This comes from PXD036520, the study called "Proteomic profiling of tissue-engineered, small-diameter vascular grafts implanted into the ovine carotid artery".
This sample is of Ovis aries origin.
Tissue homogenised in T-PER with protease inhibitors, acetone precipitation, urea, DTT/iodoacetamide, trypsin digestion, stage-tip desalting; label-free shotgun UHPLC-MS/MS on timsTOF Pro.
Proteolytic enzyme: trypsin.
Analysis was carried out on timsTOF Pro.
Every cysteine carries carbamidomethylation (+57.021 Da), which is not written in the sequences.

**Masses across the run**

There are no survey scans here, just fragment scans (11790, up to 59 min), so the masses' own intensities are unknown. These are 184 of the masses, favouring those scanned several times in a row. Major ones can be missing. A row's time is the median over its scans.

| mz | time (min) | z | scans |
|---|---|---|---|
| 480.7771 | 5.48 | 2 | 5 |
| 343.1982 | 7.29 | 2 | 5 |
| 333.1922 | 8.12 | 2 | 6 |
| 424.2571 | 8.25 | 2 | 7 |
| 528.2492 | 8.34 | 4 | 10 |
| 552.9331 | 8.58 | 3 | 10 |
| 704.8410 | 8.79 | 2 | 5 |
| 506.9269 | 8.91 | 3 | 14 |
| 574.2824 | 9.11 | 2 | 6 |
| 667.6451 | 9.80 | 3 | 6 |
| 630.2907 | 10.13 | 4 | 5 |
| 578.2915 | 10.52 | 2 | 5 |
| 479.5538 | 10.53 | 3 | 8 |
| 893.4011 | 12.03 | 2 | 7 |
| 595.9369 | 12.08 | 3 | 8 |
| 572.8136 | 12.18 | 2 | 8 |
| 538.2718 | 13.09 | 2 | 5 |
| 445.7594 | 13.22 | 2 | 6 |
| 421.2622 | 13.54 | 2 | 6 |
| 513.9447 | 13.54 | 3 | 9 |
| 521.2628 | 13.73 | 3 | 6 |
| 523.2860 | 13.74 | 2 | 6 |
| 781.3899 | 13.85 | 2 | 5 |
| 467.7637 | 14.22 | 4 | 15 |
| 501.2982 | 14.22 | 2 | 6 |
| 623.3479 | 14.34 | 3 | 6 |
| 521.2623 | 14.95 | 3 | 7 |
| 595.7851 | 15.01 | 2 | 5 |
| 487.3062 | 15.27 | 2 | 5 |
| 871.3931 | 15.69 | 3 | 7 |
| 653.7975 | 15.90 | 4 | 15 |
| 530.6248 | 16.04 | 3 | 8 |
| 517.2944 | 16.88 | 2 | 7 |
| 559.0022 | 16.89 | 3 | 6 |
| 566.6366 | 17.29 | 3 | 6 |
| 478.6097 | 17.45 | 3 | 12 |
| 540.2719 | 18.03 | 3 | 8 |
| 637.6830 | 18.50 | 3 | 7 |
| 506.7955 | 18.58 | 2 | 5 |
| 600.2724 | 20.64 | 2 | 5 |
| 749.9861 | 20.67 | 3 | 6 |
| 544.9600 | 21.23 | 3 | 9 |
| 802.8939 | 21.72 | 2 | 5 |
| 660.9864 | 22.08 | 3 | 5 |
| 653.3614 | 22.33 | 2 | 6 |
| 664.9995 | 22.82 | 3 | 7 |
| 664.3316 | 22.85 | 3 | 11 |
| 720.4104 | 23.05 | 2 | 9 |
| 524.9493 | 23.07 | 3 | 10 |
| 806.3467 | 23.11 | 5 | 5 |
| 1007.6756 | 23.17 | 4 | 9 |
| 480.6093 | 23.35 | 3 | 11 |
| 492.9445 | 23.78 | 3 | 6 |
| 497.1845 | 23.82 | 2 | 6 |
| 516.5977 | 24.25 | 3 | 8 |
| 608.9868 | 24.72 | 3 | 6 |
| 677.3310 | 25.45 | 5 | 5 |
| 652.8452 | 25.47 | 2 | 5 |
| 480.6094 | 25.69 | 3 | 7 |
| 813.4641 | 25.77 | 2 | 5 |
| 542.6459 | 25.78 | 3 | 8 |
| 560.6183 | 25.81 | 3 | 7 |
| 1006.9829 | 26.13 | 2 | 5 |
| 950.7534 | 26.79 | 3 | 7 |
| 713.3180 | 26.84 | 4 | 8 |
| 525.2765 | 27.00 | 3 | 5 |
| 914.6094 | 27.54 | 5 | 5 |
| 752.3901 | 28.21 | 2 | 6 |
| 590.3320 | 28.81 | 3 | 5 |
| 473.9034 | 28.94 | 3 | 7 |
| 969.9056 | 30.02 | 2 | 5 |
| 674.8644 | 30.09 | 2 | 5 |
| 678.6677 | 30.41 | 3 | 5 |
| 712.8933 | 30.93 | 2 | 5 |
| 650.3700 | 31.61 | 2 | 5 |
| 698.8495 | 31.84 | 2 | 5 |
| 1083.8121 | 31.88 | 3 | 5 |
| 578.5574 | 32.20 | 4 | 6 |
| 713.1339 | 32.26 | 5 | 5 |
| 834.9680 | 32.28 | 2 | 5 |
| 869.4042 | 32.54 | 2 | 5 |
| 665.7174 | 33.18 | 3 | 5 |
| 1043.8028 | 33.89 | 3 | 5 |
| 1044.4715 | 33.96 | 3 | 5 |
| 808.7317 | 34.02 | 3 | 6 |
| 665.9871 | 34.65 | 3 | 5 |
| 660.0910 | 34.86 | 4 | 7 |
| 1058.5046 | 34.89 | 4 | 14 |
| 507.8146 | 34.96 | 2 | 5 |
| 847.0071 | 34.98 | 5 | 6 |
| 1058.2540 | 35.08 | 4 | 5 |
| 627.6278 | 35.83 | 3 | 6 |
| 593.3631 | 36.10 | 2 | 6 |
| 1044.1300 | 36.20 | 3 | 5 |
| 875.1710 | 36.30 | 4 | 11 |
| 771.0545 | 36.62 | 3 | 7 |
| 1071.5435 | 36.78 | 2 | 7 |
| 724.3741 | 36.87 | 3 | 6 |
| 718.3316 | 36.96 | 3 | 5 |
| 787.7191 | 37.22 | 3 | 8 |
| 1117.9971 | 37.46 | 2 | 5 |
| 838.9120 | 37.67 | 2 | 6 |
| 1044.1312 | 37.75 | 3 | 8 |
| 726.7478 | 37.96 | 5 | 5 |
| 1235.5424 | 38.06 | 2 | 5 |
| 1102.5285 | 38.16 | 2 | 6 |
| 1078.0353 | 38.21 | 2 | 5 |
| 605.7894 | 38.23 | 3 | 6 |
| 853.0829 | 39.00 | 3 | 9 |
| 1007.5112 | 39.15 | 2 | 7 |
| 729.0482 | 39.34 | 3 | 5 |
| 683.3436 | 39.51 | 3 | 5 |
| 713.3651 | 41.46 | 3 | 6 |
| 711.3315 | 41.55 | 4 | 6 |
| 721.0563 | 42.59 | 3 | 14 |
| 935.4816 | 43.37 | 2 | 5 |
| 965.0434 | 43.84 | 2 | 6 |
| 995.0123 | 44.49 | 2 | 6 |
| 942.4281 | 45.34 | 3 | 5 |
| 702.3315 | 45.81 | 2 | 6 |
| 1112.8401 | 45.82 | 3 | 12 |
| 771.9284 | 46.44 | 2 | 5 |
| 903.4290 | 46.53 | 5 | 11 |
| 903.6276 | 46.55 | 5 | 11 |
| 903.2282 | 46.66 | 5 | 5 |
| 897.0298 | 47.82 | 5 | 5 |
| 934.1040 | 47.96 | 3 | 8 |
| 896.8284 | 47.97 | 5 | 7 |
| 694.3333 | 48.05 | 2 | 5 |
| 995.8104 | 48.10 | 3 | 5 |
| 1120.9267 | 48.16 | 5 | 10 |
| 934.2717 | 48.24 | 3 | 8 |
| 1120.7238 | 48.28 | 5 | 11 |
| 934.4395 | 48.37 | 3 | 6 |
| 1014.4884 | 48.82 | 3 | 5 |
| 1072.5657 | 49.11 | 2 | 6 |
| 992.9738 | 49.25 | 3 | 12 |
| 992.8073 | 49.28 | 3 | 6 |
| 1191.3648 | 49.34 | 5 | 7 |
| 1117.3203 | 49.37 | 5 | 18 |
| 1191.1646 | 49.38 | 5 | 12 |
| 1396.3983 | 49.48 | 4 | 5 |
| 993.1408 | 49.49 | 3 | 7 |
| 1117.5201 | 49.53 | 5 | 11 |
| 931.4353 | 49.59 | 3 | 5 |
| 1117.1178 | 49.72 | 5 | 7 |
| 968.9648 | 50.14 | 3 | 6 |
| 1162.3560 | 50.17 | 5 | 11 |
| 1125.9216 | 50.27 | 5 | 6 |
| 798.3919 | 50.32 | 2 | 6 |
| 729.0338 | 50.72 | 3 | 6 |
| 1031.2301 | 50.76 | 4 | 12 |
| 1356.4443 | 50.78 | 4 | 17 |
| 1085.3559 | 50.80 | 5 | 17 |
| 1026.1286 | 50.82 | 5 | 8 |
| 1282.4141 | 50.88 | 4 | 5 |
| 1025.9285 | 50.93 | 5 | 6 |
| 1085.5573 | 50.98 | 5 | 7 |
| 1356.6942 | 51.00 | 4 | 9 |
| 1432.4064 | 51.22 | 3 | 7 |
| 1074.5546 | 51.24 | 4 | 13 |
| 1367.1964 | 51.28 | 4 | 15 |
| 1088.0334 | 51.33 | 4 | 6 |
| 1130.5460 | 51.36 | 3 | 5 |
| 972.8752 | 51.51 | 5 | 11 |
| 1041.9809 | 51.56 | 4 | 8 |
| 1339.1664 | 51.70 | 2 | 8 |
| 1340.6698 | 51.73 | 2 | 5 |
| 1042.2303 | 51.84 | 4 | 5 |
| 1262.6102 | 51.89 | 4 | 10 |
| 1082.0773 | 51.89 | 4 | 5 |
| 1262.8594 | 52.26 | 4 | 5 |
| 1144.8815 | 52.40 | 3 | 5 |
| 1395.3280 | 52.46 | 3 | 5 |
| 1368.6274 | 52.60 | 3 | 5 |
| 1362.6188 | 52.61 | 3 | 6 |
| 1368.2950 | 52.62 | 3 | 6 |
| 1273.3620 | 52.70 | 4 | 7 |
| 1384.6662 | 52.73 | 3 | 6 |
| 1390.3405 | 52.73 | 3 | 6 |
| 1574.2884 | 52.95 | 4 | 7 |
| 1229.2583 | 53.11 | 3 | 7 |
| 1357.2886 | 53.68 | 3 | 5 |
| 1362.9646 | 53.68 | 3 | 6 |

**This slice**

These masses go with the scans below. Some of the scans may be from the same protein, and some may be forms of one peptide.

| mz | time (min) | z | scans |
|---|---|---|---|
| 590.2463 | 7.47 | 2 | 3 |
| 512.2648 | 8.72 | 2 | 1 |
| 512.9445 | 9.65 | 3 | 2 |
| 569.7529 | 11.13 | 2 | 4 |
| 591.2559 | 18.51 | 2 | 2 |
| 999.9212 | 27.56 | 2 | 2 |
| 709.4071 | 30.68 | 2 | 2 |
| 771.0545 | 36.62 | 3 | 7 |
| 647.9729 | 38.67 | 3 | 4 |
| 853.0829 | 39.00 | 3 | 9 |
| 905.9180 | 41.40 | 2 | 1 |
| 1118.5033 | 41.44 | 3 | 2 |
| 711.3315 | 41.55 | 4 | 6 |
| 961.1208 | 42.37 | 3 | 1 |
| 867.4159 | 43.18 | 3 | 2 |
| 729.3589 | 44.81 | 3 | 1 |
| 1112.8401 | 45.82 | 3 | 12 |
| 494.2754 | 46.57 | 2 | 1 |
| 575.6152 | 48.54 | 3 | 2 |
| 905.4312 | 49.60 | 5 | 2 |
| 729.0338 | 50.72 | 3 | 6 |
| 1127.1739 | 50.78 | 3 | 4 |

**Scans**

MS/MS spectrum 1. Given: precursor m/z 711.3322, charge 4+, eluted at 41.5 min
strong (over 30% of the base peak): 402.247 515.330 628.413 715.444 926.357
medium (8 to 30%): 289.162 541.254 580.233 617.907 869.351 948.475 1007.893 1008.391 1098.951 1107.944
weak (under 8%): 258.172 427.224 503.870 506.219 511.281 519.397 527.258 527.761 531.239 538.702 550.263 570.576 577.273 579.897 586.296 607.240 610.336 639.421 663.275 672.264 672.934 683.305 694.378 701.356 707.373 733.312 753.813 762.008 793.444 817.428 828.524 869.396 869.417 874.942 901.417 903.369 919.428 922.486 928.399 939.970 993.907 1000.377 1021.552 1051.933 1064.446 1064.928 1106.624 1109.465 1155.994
Identified fragments: 289.162 is y2 | 402.247 is y3 | 515.330 is y4 | 258.172 is y4++ | 628.413 is y5 | 715.444 is y6 | 828.524 is y7 | 1106.624 is y9 | 753.813 is b12++ | 926.357 is b15++ | 617.907 is b15+++ | 1007.893 is b16++ | 672.264 is b16+++ | 1064.446 is b17++ | 1107.944 is b18++ | 1098.951 is b18-H2O++ | 1155.994 is b19-NH3++ | 1008.391 is b16++ isotope
Top candidate: CCAKPESERMPCTEDYLSLILNR
Conf.: probable, 90%
Source protein: Albumin (ALB, P14639)

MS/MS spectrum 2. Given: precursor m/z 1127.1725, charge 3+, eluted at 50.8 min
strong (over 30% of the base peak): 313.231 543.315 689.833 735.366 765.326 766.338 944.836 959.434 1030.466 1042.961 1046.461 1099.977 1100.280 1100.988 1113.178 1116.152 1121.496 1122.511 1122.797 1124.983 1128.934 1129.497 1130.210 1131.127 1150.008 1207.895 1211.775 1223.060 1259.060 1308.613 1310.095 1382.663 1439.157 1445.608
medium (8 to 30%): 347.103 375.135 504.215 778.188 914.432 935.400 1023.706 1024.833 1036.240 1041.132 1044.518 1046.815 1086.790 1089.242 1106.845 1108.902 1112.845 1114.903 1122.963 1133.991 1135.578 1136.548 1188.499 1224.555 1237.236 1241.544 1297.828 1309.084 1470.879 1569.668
Identified fragments: 543.315 is y5 | 689.833 is y12++ | 1099.977 is y19++ | 1223.060 is y21++ | 504.215 is b4 | 765.326 is b6 | 935.400 is b16-NH3++ | 1121.496 is parent-NH3+++
Top candidate: (+43.01)-TVMENFVAFVDKCCAADDKEGCFVLEGPK
Conf.: outside chance, 30%
Source protein: Albumin (ALB, P14639), if the peptide is right

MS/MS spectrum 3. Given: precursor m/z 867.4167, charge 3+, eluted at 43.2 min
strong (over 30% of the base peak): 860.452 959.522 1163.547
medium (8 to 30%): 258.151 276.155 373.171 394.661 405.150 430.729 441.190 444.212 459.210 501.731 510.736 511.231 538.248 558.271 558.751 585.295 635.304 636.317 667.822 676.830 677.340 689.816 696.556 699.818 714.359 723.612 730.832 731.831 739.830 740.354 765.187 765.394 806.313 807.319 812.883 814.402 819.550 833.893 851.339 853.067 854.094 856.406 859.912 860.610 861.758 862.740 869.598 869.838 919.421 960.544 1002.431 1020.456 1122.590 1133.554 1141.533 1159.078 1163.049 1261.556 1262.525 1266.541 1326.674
Identified fragments: 276.155 is y2 | 538.248 is y4 | 635.304 is y5 | 860.452 is y7 | 430.729 is y7++ | 959.522 is y8 | 1122.590 is y9 | 676.830 is y11++ | 806.313 is b6 | 919.421 is b7 | 1020.456 is b8 | 510.736 is b8++ | 1133.554 is b9 | 739.830 is b12++ | 1163.049 is b19++ | 373.171 is y3-H2O | 667.822 is y11-H2O++ | 394.661 is b6-H2O++ | 1002.431 is b8-H2O | 501.731 is b8-H2O++ | 558.271 is b9-H2O++ | 558.751 is b9-NH3++ | 730.832 is b12-H2O++ | 459.210 is int. TLDE | 1163.547 is b19++ isotope
Top candidate: (+43.01)-RPCFSDLTLDETYVPKPFDEK
Conf.: favoured, 65%
Source protein: Albumin (ALB, P14639), if the peptide is right

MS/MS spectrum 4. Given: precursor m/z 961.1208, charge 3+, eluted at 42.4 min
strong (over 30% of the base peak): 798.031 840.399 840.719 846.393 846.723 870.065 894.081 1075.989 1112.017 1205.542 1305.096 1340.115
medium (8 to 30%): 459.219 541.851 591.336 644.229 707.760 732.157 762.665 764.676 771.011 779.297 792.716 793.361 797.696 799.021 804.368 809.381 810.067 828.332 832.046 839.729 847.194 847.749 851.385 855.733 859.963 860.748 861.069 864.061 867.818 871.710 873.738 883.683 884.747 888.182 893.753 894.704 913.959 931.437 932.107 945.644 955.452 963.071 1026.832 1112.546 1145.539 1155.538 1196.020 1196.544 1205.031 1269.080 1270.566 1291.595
Identified fragments: 828.332 is b14++ | 1205.031 is b22++ | 1269.080 is b23++ | 1340.115 is b25++ | 1145.539 is b21-H2O++ | 1196.020 is b22-H2O++ | 1196.544 is b22-NH3++ | 955.452 is parent-NH3+++ | 1205.542 is b22++ isotope
Top candidate: CCAADDKEGCFVLEGPKLVASTQAALA
Conf.: uncertain, 60%
Source protein: Albumin (ALB, P14639), if the peptide is right

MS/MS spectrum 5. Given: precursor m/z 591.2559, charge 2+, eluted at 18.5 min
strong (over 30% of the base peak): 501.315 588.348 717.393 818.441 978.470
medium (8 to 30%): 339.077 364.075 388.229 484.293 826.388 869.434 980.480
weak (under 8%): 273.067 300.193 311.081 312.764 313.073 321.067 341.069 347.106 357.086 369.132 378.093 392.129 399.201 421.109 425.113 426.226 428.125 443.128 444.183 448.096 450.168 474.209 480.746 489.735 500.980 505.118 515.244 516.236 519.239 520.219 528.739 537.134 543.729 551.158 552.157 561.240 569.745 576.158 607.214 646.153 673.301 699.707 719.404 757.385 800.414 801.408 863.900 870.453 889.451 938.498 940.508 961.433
Identified fragments: 388.229 is y3 | 501.315 is y4 | 588.348 is y5 | 717.393 is y6 | 818.441 is y7 | 978.470 is y8 | 489.735 is y8++ | 364.075 is b2 | 484.293 is y4-NH3 | 801.408 is y7-NH3 | 961.433 is y8-NH3 | 576.158 is b4-H2O | 300.193 is int. SLV
Top candidate: (+43.01)-CCTESLVNR
Conf.: probable, 90%
Source protein: Albumin (ALB, P14639)

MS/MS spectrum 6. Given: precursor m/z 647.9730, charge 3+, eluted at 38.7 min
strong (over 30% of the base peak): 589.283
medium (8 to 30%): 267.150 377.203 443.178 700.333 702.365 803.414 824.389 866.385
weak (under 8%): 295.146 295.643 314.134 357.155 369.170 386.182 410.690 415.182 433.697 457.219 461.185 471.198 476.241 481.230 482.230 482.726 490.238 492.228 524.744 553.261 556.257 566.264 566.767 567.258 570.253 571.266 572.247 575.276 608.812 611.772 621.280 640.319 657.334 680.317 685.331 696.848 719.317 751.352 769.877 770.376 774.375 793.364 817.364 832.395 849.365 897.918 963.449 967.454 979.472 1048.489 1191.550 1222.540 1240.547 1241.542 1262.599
Identified fragments: 377.203 is y3 | 492.228 is y4 | 589.283 is y5 | 702.365 is y6 | 803.414 is y7 | 963.449 is y8 | 482.230 is y8++ | 1191.550 is y10 | 1262.599 is y11 | 700.333 is y12++ | 824.389 is y14++ | 897.918 is y15++ | 295.146 is b2 | 680.317 is b5 | 751.352 is b6 | 866.385 is b7 | 433.697 is b7++ | 979.472 is b8 | 490.238 is b8++ | 570.253 is b9++ | 1240.547 is b10 | 571.266 is y5-H2O | 572.247 is y5-NH3 | 685.331 is y6-NH3 | 481.230 is b8-H2O++ | 1222.540 is b10-H2O | 611.772 is b10-H2O++ | 267.150 is a2 | 314.134 is int. PDT | 386.182 is int. TFH | 443.178 is int. PDTE | 457.219 is int. TFHA | 471.198 is int. FHAD | 1241.542 is b10 isotope
Top candidate: FFTFHADICTLPDTEK
Conf.: secure, 99%
Source protein: Albumin (ALB, P14639)

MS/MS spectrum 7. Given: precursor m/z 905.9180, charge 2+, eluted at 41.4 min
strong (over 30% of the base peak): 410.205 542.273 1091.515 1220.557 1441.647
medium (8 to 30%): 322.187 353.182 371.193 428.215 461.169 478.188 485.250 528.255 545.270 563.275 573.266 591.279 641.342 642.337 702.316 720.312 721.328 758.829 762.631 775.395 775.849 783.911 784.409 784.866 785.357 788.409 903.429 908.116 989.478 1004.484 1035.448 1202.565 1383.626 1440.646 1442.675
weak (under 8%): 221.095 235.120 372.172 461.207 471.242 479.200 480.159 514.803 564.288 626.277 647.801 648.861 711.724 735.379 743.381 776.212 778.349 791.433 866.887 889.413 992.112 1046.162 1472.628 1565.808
Identified fragments: 322.187 is y2 | 485.250 is y3 | 542.273 is y4 | 641.342 is y5 | 788.409 is y6 | 903.429 is y7 | 1004.484 is y8 | 1091.515 is y9 | 1220.557 is y10 | 1383.626 is y11 | 1440.646 is y12 | 371.193 is b3 | 428.215 is b4 | 591.279 is b5 | 720.312 is b6 | 775.849 is y13-H2O++ | 353.182 is b3-H2O | 410.205 is b4-H2O | 573.266 is b5-H2O | 702.316 is b6-H2O | 1472.628 is b13-NH3
Top candidate: ELQGYESTDFVGYFR
Conf.: secure, 99%
Source protein: Scinderin (SCIN, A0AC11AS03)

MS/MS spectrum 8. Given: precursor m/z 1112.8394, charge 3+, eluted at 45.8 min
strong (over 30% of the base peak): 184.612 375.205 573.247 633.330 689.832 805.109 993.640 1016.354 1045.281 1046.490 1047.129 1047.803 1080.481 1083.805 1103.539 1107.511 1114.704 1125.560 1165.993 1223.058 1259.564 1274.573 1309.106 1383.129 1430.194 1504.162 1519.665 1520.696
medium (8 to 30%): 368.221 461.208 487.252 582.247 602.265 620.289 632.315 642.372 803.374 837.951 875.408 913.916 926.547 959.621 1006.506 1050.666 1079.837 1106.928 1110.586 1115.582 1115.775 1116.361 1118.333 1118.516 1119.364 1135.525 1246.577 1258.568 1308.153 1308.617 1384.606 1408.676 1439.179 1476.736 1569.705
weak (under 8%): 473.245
Identified fragments: 642.372 is y6 | 1006.506 is y9 | 1135.525 is y10 | 632.315 is y11++ | 689.832 is y12++ | 1223.058 is y21++ | 1258.568 is y22++ | 461.208 is b4 | 1165.993 is b20++ | 1118.516 is y10-NH3 | 803.374 is b7-H2O | 875.408 is b8-NH3 | 913.916 is b16-NH3++
Top candidate: TVMENFVAFVDKCCAADDKEGCFVLEGPK
Conf.: probable, 90%
Source protein: Albumin (ALB, P14639)

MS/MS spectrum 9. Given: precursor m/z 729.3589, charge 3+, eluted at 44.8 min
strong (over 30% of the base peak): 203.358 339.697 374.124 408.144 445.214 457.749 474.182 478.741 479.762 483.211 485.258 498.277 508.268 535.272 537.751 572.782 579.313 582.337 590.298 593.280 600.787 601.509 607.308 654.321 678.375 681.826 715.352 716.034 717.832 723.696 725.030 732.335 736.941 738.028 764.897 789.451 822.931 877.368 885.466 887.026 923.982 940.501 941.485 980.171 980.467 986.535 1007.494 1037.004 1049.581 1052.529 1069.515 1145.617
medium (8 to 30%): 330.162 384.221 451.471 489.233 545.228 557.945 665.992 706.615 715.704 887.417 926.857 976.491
Identified fragments: 508.268 is y4 | 579.313 is y5 | 678.375 is y6 | 339.697 is y6++ | 1069.515 is y9 | 535.272 is y9++ | 600.787 is y10++ | 764.897 is y13++ | 885.466 is y15++ | 1007.494 is y17++ | 545.228 is b5 | 941.485 is y16-NH3++ | 723.696 is parent-NH3+++ | 474.182 is int. TDEQ
Top candidate: ATDEQLKTVMEN(+0.98)FVAFVDK
Conf.: probable, 90%
Source protein: Albumin (ALB, P14639)

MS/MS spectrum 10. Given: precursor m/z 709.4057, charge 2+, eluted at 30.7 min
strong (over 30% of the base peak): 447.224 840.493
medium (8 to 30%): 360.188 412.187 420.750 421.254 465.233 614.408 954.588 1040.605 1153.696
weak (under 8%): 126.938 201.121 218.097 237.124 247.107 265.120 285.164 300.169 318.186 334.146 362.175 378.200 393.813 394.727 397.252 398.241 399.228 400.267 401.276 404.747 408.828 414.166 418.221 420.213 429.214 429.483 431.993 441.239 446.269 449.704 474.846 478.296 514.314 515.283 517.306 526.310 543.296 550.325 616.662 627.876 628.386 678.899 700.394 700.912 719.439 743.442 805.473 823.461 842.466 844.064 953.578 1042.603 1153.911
Identified fragments: 400.267 is y3 | 614.408 is y5 | 743.442 is y6 | 840.493 is y7 | 420.750 is y7++ | 953.578 is y8 | 1040.605 is y9 | 1153.696 is y10 | 627.876 is y11++ | 265.120 is b2 | 378.200 is b3 | 465.233 is b4 | 823.461 is y7-NH3 | 247.107 is b2-H2O | 360.188 is b3-H2O | 447.224 is b4-H2O | 237.124 is a2 | 700.394 is parent-H2O++ | 201.121 is int. IS | 954.588 is y8 isotope
Top candidate: YTISIPETLKPR
Conf.: secure, 99%
Source protein: Cytoplasmic aconitate hydratase (JEQ12_009311, A0A836AM81)

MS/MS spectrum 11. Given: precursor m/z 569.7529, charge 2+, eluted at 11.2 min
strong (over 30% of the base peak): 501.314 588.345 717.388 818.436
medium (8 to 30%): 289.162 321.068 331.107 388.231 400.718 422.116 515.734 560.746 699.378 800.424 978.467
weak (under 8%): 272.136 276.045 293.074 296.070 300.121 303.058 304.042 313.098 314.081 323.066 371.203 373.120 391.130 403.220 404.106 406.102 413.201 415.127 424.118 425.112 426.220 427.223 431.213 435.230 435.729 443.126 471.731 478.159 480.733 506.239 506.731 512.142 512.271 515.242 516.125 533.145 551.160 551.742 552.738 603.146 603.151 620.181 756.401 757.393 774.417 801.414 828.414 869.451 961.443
Compared with scan 5, this peptide measures about 43.01 Da lighter. Recurring here: that scan's y3, y4, y5, y6, y7 and y8. Shifted by that mass: that scan's b2 to 321.068.
Identified fragments: 289.162 is y2 | 388.231 is y3 | 501.314 is y4 | 588.345 is y5 | 717.388 is y6 | 818.436 is y7 | 978.467 is y8 | 321.068 is b2 | 422.116 is b3 | 551.160 is b4 | 272.136 is y2-NH3 | 371.203 is y3-NH3 | 699.378 is y6-H2O | 800.424 is y7-H2O | 801.414 is y7-NH3 | 400.718 is y7-H2O++ | 961.443 is y8-NH3 | 480.733 is y8-H2O++ | 303.058 is b2-H2O | 404.106 is b3-H2O | 533.145 is b4-H2O | 620.181 is b5-H2O | 293.074 is a2 | 560.746 is parent-H2O++ | 373.120 is int. CTE-H2O | 391.130 is int. CTE | 431.213 is int. TESL | 478.159 is int. CTES
Top candidate: CCTESLVNR
Conf.: secure, 99%
Source protein: Albumin (ALB, P14639)

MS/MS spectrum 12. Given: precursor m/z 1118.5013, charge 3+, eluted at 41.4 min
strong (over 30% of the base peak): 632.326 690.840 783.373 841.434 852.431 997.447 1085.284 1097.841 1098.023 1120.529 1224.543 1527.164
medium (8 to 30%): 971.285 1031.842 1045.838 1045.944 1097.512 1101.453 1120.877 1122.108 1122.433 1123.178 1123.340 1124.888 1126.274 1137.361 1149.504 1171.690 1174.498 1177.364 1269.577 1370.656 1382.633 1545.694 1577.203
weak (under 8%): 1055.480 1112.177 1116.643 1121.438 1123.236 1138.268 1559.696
Identified fragments: none made
Top candidate: unassigned

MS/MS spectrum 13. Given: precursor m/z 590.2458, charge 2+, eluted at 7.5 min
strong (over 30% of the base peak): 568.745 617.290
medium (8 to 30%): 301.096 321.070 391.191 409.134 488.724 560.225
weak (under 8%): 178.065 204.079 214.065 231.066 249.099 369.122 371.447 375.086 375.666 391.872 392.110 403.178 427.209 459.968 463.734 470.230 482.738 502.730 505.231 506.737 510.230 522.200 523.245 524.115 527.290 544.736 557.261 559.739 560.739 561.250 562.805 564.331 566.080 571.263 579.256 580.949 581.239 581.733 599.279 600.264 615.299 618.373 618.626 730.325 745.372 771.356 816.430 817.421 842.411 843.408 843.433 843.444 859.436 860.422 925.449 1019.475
Identified fragments: 391.191 is y3 | 617.290 is y5 | 859.436 is y7 | 1019.475 is y8 | 510.230 is y8++ | 321.070 is b2 | 392.110 is b3 | 599.279 is y5-H2O | 600.264 is y5-NH3 | 771.356 is y6-NH3 | 842.411 is y7-NH3 | 581.239 is parent-H2O++ | 581.733 is parent-NH3++ | 403.178 is int. CAK(+43.01)
Top candidate: CCAK(+43.01)PESER
Conf.: probable, 90%
Source protein: Albumin (ALB, P14639)

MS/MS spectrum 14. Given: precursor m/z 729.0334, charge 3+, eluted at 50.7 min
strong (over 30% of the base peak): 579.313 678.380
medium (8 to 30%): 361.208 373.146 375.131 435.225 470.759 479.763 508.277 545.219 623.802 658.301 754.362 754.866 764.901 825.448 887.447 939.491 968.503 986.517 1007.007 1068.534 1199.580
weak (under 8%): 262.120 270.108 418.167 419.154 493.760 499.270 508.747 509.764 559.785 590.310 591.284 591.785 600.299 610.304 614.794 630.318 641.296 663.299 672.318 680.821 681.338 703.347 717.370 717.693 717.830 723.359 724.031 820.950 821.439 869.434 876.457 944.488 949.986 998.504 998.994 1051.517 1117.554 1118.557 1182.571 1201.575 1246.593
Against scan 9, the neutral mass is about 0.98 Da lighter. The peaks in common include scan 9's b5, y4, y5 and y6. Shifted by that mass, divided by the ion's charge: that scan's y9 to 1068.534, y17++ to 1007.007.
Identified fragments: 361.208 is y3 | 508.277 is y4 | 579.313 is y5 | 678.380 is y6 | 825.448 is y7 | 939.491 is y8 | 1068.534 is y9 | 1199.580 is y10 | 1007.007 is y17++ | 545.219 is b5 | 658.301 is b6 | 887.447 is b8 | 986.517 is b9 | 493.760 is b9++ | 1117.554 is b10 | 1246.593 is b11 | 623.802 is b11++ | 680.821 is b12++ | 754.362 is b13++ | 1051.517 is y9-NH3 | 591.284 is y10-H2O++ | 591.785 is y10-NH3++ | 876.457 is y15-NH3++ | 270.108 is b3-H2O | 869.434 is b8-H2O | 435.225 is b8-H2O++ | 968.503 is b9-H2O | 614.794 is b11-H2O++ | 672.318 is b12-NH3++ | 723.359 is parent-NH3+++ | 262.120 is int. NF | 375.131 is int. MEN | 754.866 is b13++ isotope
Top candidate: ATDEQLKTVMENFVAFVDK
Conf.: secure, 99%
Source protein: Albumin (ALB, P14639)

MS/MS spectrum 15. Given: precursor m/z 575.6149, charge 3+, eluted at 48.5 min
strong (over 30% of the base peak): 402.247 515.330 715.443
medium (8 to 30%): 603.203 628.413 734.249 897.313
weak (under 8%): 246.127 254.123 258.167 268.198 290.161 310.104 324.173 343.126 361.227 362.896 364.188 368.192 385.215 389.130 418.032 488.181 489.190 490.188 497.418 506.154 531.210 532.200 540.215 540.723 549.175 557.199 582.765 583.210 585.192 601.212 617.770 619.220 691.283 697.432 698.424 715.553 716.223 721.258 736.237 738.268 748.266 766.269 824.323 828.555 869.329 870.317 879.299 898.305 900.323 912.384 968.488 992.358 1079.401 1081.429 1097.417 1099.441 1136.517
Compared with scan 1, the neutral mass is about 1117.48 Da lighter. Recurring here: scan 1's y3, y4, y4++, y5 and y6.
Identified fragments: 402.247 is y3 | 515.330 is y4 | 258.167 is y4++ | 628.413 is y5 | 715.443 is y6 | 389.130 is b3 | 619.220 is b5 | 734.249 is b6 | 897.313 is b7 | 1097.417 is b9 | 385.215 is y3-NH3 | 697.432 is y6-H2O | 698.424 is y6-NH3 | 601.212 is b5-H2O | 879.299 is b7-H2O | 1079.401 is b9-H2O | 364.188 is int. YLS | 488.181 is int. PCTE | 506.154 is int. CTED | 603.203 is int. PCTED | 766.269 is int. PCTEDY
Top candidate: MPCTEDYLSLILNR
Conf.: secure, 99%
Source protein: Albumin (ALB, P14639)

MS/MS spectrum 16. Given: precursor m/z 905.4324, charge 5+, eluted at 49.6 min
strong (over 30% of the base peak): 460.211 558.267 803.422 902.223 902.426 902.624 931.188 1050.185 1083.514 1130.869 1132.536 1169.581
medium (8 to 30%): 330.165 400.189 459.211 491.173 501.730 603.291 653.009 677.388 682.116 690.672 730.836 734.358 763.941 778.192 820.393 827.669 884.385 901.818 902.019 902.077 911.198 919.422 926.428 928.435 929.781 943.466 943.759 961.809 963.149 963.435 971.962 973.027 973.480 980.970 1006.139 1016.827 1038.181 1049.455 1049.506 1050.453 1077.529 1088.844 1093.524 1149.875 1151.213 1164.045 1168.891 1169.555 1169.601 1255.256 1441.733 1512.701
Identified fragments: none made
Top candidate: none found

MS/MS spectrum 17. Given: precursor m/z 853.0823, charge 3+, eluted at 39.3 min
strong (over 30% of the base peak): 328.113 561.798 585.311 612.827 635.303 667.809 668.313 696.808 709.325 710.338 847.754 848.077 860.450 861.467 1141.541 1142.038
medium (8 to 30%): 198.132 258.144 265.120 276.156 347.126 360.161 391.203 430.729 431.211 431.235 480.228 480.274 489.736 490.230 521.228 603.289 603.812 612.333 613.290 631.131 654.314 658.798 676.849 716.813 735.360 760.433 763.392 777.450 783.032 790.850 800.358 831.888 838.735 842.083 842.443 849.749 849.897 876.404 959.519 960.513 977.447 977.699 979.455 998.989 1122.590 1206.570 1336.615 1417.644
Identified fragments: 276.156 is y2 | 635.303 is y5 | 763.392 is y6 | 860.450 is y7 | 430.729 is y7++ | 959.519 is y8 | 1122.590 is y9 | 561.798 is y9++ | 676.849 is y11++ | 998.989 is y17++ | 876.404 is b7 | 977.447 is b8 | 603.289 is b10++ | 667.809 is b11++ | 1141.541 is b19++ | 258.144 is y2-H2O | 521.228 is y4-NH3 | 842.443 is y7-H2O | 603.812 is y10-NH3++ | 480.228 is b8-H2O++ | 658.798 is b11-H2O++ | 1417.644 is b12-H2O | 709.325 is b12-H2O++ | 790.850 is b13-H2O++ | 431.235 is y7++ isotope | 1142.038 is b19++ isotope
Top candidate: RPCFSDLTLDETYVPKPFDEK
Conf.: secure, 99%
Source protein: Albumin (ALB, P14639)

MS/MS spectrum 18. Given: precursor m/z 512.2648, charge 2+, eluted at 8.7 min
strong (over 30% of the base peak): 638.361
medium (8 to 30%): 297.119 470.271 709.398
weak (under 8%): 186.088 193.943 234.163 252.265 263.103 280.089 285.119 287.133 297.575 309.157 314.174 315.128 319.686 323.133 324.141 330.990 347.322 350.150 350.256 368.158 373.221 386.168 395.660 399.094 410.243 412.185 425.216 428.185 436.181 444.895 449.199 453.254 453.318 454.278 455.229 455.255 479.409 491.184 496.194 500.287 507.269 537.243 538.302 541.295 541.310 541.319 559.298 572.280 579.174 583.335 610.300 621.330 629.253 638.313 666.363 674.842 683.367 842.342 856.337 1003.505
Identified fragments: 373.221 is y3 | 470.271 is y4 | 541.310 is y5 | 638.361 is y6 | 319.686 is y6++ | 709.398 is y7 | 315.128 is b3 | 386.168 is b4 | 453.254 is y4-NH3 | 621.330 is y6-NH3 | 297.119 is b3-H2O | 368.158 is b4-H2O | 287.133 is a3 | 186.088 is int. GQ
Top candidate: EGQAPAPPTR
Conf.: secure, 99%
Source protein: Scinderin (SCIN, A0AC11AS03)

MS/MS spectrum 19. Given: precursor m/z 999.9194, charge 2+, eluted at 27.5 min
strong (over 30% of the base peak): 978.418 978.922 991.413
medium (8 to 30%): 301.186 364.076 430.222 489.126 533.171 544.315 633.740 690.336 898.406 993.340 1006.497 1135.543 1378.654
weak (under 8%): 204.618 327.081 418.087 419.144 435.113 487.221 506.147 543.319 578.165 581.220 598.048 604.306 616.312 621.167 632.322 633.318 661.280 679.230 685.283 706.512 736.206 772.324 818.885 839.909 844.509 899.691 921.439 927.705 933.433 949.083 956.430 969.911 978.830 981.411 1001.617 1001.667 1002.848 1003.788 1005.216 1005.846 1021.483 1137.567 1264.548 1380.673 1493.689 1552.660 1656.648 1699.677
Against scan 8, this peptide measures about 1337.67 Da lighter. Recurring here: that scan's y9, y10 and y11++.
Identified fragments: 301.186 is y3 | 430.222 is y4 | 543.319 is y5 | 1006.497 is y9 | 1135.543 is y10 | 632.322 is y11++ | 1378.654 is y12 | 1493.689 is y13 | 898.406 is y16++ | 364.076 is b2 | 435.113 is b3 | 506.147 is b4 | 621.167 is b5 | 736.206 is b6 | 993.340 is b8 | 679.230 is b11++ | 991.413 is parent-NH3++
Top candidate: (+43.01)-CCAADDKEGCFVLEGPK
Conf.: probable, 90%
Source protein: Albumin (ALB, P14639)

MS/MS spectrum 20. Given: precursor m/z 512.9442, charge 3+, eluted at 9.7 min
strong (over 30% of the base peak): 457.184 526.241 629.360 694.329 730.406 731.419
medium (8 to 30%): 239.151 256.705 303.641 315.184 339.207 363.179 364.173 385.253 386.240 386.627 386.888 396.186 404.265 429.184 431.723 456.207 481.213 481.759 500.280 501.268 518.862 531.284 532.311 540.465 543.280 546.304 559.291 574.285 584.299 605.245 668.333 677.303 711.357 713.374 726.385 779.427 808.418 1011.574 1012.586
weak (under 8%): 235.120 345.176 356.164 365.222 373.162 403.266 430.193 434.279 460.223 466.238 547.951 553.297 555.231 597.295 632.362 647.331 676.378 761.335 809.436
Identified fragments: 403.266 is y3 | 532.311 is y4 | 629.360 is y5 | 315.184 is y5++ | 730.406 is y6 | 1011.574 is y9 | 235.120 is b2 | 363.179 is b3 | 526.241 is b4 | 694.329 is b6 | 385.253 is y3-H2O | 386.240 is y3-NH3 | 713.374 is y6-NH3 | 303.641 is b5-NH3++ | 677.303 is b6-NH3 | 429.184 is int. HQY | 456.207 is int. TPEQ | 1012.586 is y9 isotope
Top candidate: PHQYPALTPEQKK
Conf.: secure, 99%
Source protein: Fructose-bisphosphate aldolase (JEQ12_012484, A0A835ZJZ2)

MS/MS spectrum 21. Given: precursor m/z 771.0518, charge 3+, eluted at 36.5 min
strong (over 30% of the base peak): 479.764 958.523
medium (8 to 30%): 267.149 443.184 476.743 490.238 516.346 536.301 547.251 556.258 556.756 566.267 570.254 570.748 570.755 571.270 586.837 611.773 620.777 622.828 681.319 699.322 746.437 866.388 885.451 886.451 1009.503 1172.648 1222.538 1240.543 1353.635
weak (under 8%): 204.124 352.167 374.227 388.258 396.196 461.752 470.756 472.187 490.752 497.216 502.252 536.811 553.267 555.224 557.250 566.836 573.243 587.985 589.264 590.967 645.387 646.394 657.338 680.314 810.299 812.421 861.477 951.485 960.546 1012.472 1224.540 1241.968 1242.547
Against scan 6, this peptide measures about 369.24 Da heavier. Shared peaks include scan 6's b5, b7, b8++, b9++ and b10. Shifted by that mass: scan 6's y3 to 746.437 (y6 here), y4 to 861.477 (y7 here), y5 to 958.523 (y8 here), y7 to 1172.648 (y10 here).
Identified fragments: 388.258 is y3 | 516.346 is y4 | 645.387 is y5 | 746.437 is y6 | 861.477 is y7 | 958.523 is y8 | 479.764 is y8++ | 536.301 is y9++ | 1172.648 is y10 | 586.837 is y10++ | 396.196 is b3 | 680.314 is b5 | 866.388 is b7 | 490.238 is b8++ | 570.254 is b9++ | 1240.543 is b10 | 620.777 is b10++ | 1353.635 is b11 | 470.756 is y8-H2O++ | 1222.538 is b10-H2O | 611.773 is b10-H2O++ | 267.149 is a2 | 571.270 is int. PDTEK | 570.755 is b9++ isotope
Top candidate: FFTFHADICTLPDTEKQIK
Conf.: secure, 99%
Source protein: Albumin (ALB, P14639)

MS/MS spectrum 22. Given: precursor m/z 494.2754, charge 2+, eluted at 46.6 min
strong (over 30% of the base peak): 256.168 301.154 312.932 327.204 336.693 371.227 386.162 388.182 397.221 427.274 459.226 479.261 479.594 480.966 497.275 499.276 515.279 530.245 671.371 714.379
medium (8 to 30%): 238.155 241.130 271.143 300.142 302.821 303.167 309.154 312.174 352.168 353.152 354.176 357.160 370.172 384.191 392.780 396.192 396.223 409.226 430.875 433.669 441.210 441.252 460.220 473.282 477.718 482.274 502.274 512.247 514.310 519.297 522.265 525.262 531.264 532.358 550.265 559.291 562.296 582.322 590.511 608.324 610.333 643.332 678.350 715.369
Identified fragments: 256.168 is b2 | 327.204 is b3 | 515.279 is b5 | 643.332 is b6 | 714.379 is b7 | 715.369 is y8-NH3 | 238.155 is b2-H2O | 396.223 is b4-H2O | 497.275 is b5-H2O | 271.143 is int. QAA | 301.154 is int. TQA | 388.182 is int. ASTQ
Top candidate: (+43.01)-LVASTQAALA
Conf.: probable, 90%
Source protein: Albumin (ALB, P14639)

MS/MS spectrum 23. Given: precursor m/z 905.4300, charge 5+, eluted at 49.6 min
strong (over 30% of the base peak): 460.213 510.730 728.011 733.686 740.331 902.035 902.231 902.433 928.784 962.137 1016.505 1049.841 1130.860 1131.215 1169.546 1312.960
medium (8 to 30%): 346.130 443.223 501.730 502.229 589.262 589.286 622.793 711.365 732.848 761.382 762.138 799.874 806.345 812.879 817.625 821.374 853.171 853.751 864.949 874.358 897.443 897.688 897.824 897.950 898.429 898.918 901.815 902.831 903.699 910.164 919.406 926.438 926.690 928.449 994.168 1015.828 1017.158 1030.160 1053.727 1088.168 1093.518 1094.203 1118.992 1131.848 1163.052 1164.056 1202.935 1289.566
Identified fragments: none made
Top candidate: unidentified

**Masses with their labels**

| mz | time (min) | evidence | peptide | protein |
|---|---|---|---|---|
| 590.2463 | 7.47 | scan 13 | CCAK(+43.01)PESER | ALB |
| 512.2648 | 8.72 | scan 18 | EGQAPAPPTR | SCIN |
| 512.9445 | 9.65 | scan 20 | PHQYPALTPEQKK | Fructose-bisphosphate aldolase (A0A835ZJZ2) |
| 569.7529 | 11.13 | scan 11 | CCTESLVNR | ALB |
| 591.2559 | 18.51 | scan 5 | (+43.01)-CCTESLVNR | ALB |
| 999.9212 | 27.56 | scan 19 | (+43.01)-CCAADDKEGCFVLEGPK | ALB |
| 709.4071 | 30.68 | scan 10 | YTISIPETLKPR | Cytoplasmic aconitate hydratase (A0A836AM81) |
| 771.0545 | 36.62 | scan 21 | FFTFHADICTLPDTEKQIK | ALB |
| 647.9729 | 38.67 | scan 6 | FFTFHADICTLPDTEK | ALB |
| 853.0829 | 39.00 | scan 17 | RPCFSDLTLDETYVPKPFDEK | ALB |
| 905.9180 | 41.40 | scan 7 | ELQGYESTDFVGYFR | SCIN |
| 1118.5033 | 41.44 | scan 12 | not assigned | - |
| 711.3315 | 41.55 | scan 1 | CCAKPESERMPCTEDYLSLILNR | ALB |
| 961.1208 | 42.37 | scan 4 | CCAADDKEGCFVLEGPKLVASTQAALA (uncertain) | ALB, if the peptide is right |
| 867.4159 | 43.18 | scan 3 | (+43.01)-RPCFSDLTLDETYVPKPFDEK (uncertain) | ALB, if the peptide is right |
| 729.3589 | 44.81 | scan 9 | ATDEQLKTVMEN(+0.98)FVAFVDK | ALB |
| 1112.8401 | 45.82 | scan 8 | TVMENFVAFVDKCCAADDKEGCFVLEGPK | ALB |
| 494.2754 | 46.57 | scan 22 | (+43.01)-LVASTQAALA | ALB |
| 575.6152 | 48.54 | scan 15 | MPCTEDYLSLILNR | ALB |
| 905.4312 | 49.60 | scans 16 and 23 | not assigned | - |
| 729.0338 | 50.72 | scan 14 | ATDEQLKTVMENFVAFVDK | ALB |
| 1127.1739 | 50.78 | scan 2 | (+43.01)-TVMENFVAFVDKCCAADDKEGCFVLEGPK (only a guess) | ALB, if the peptide is right |

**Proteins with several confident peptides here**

- Scans 1, 5, 6, 8, 9, 11, 13, 14, 15, 17, 19, 21 and 22: 11 peptides of Albumin (ALB, P14639). These scans cover residues 460-482, 499-547 and 562-607 of its 607 residues. Scans 2, 3 and 4 may belong here too.
- Scans 7 and 18: 2 peptides of Scinderin (SCIN, A0AC11AS03). These scans cover residues 98-112 and 502-511 of its 715 residues.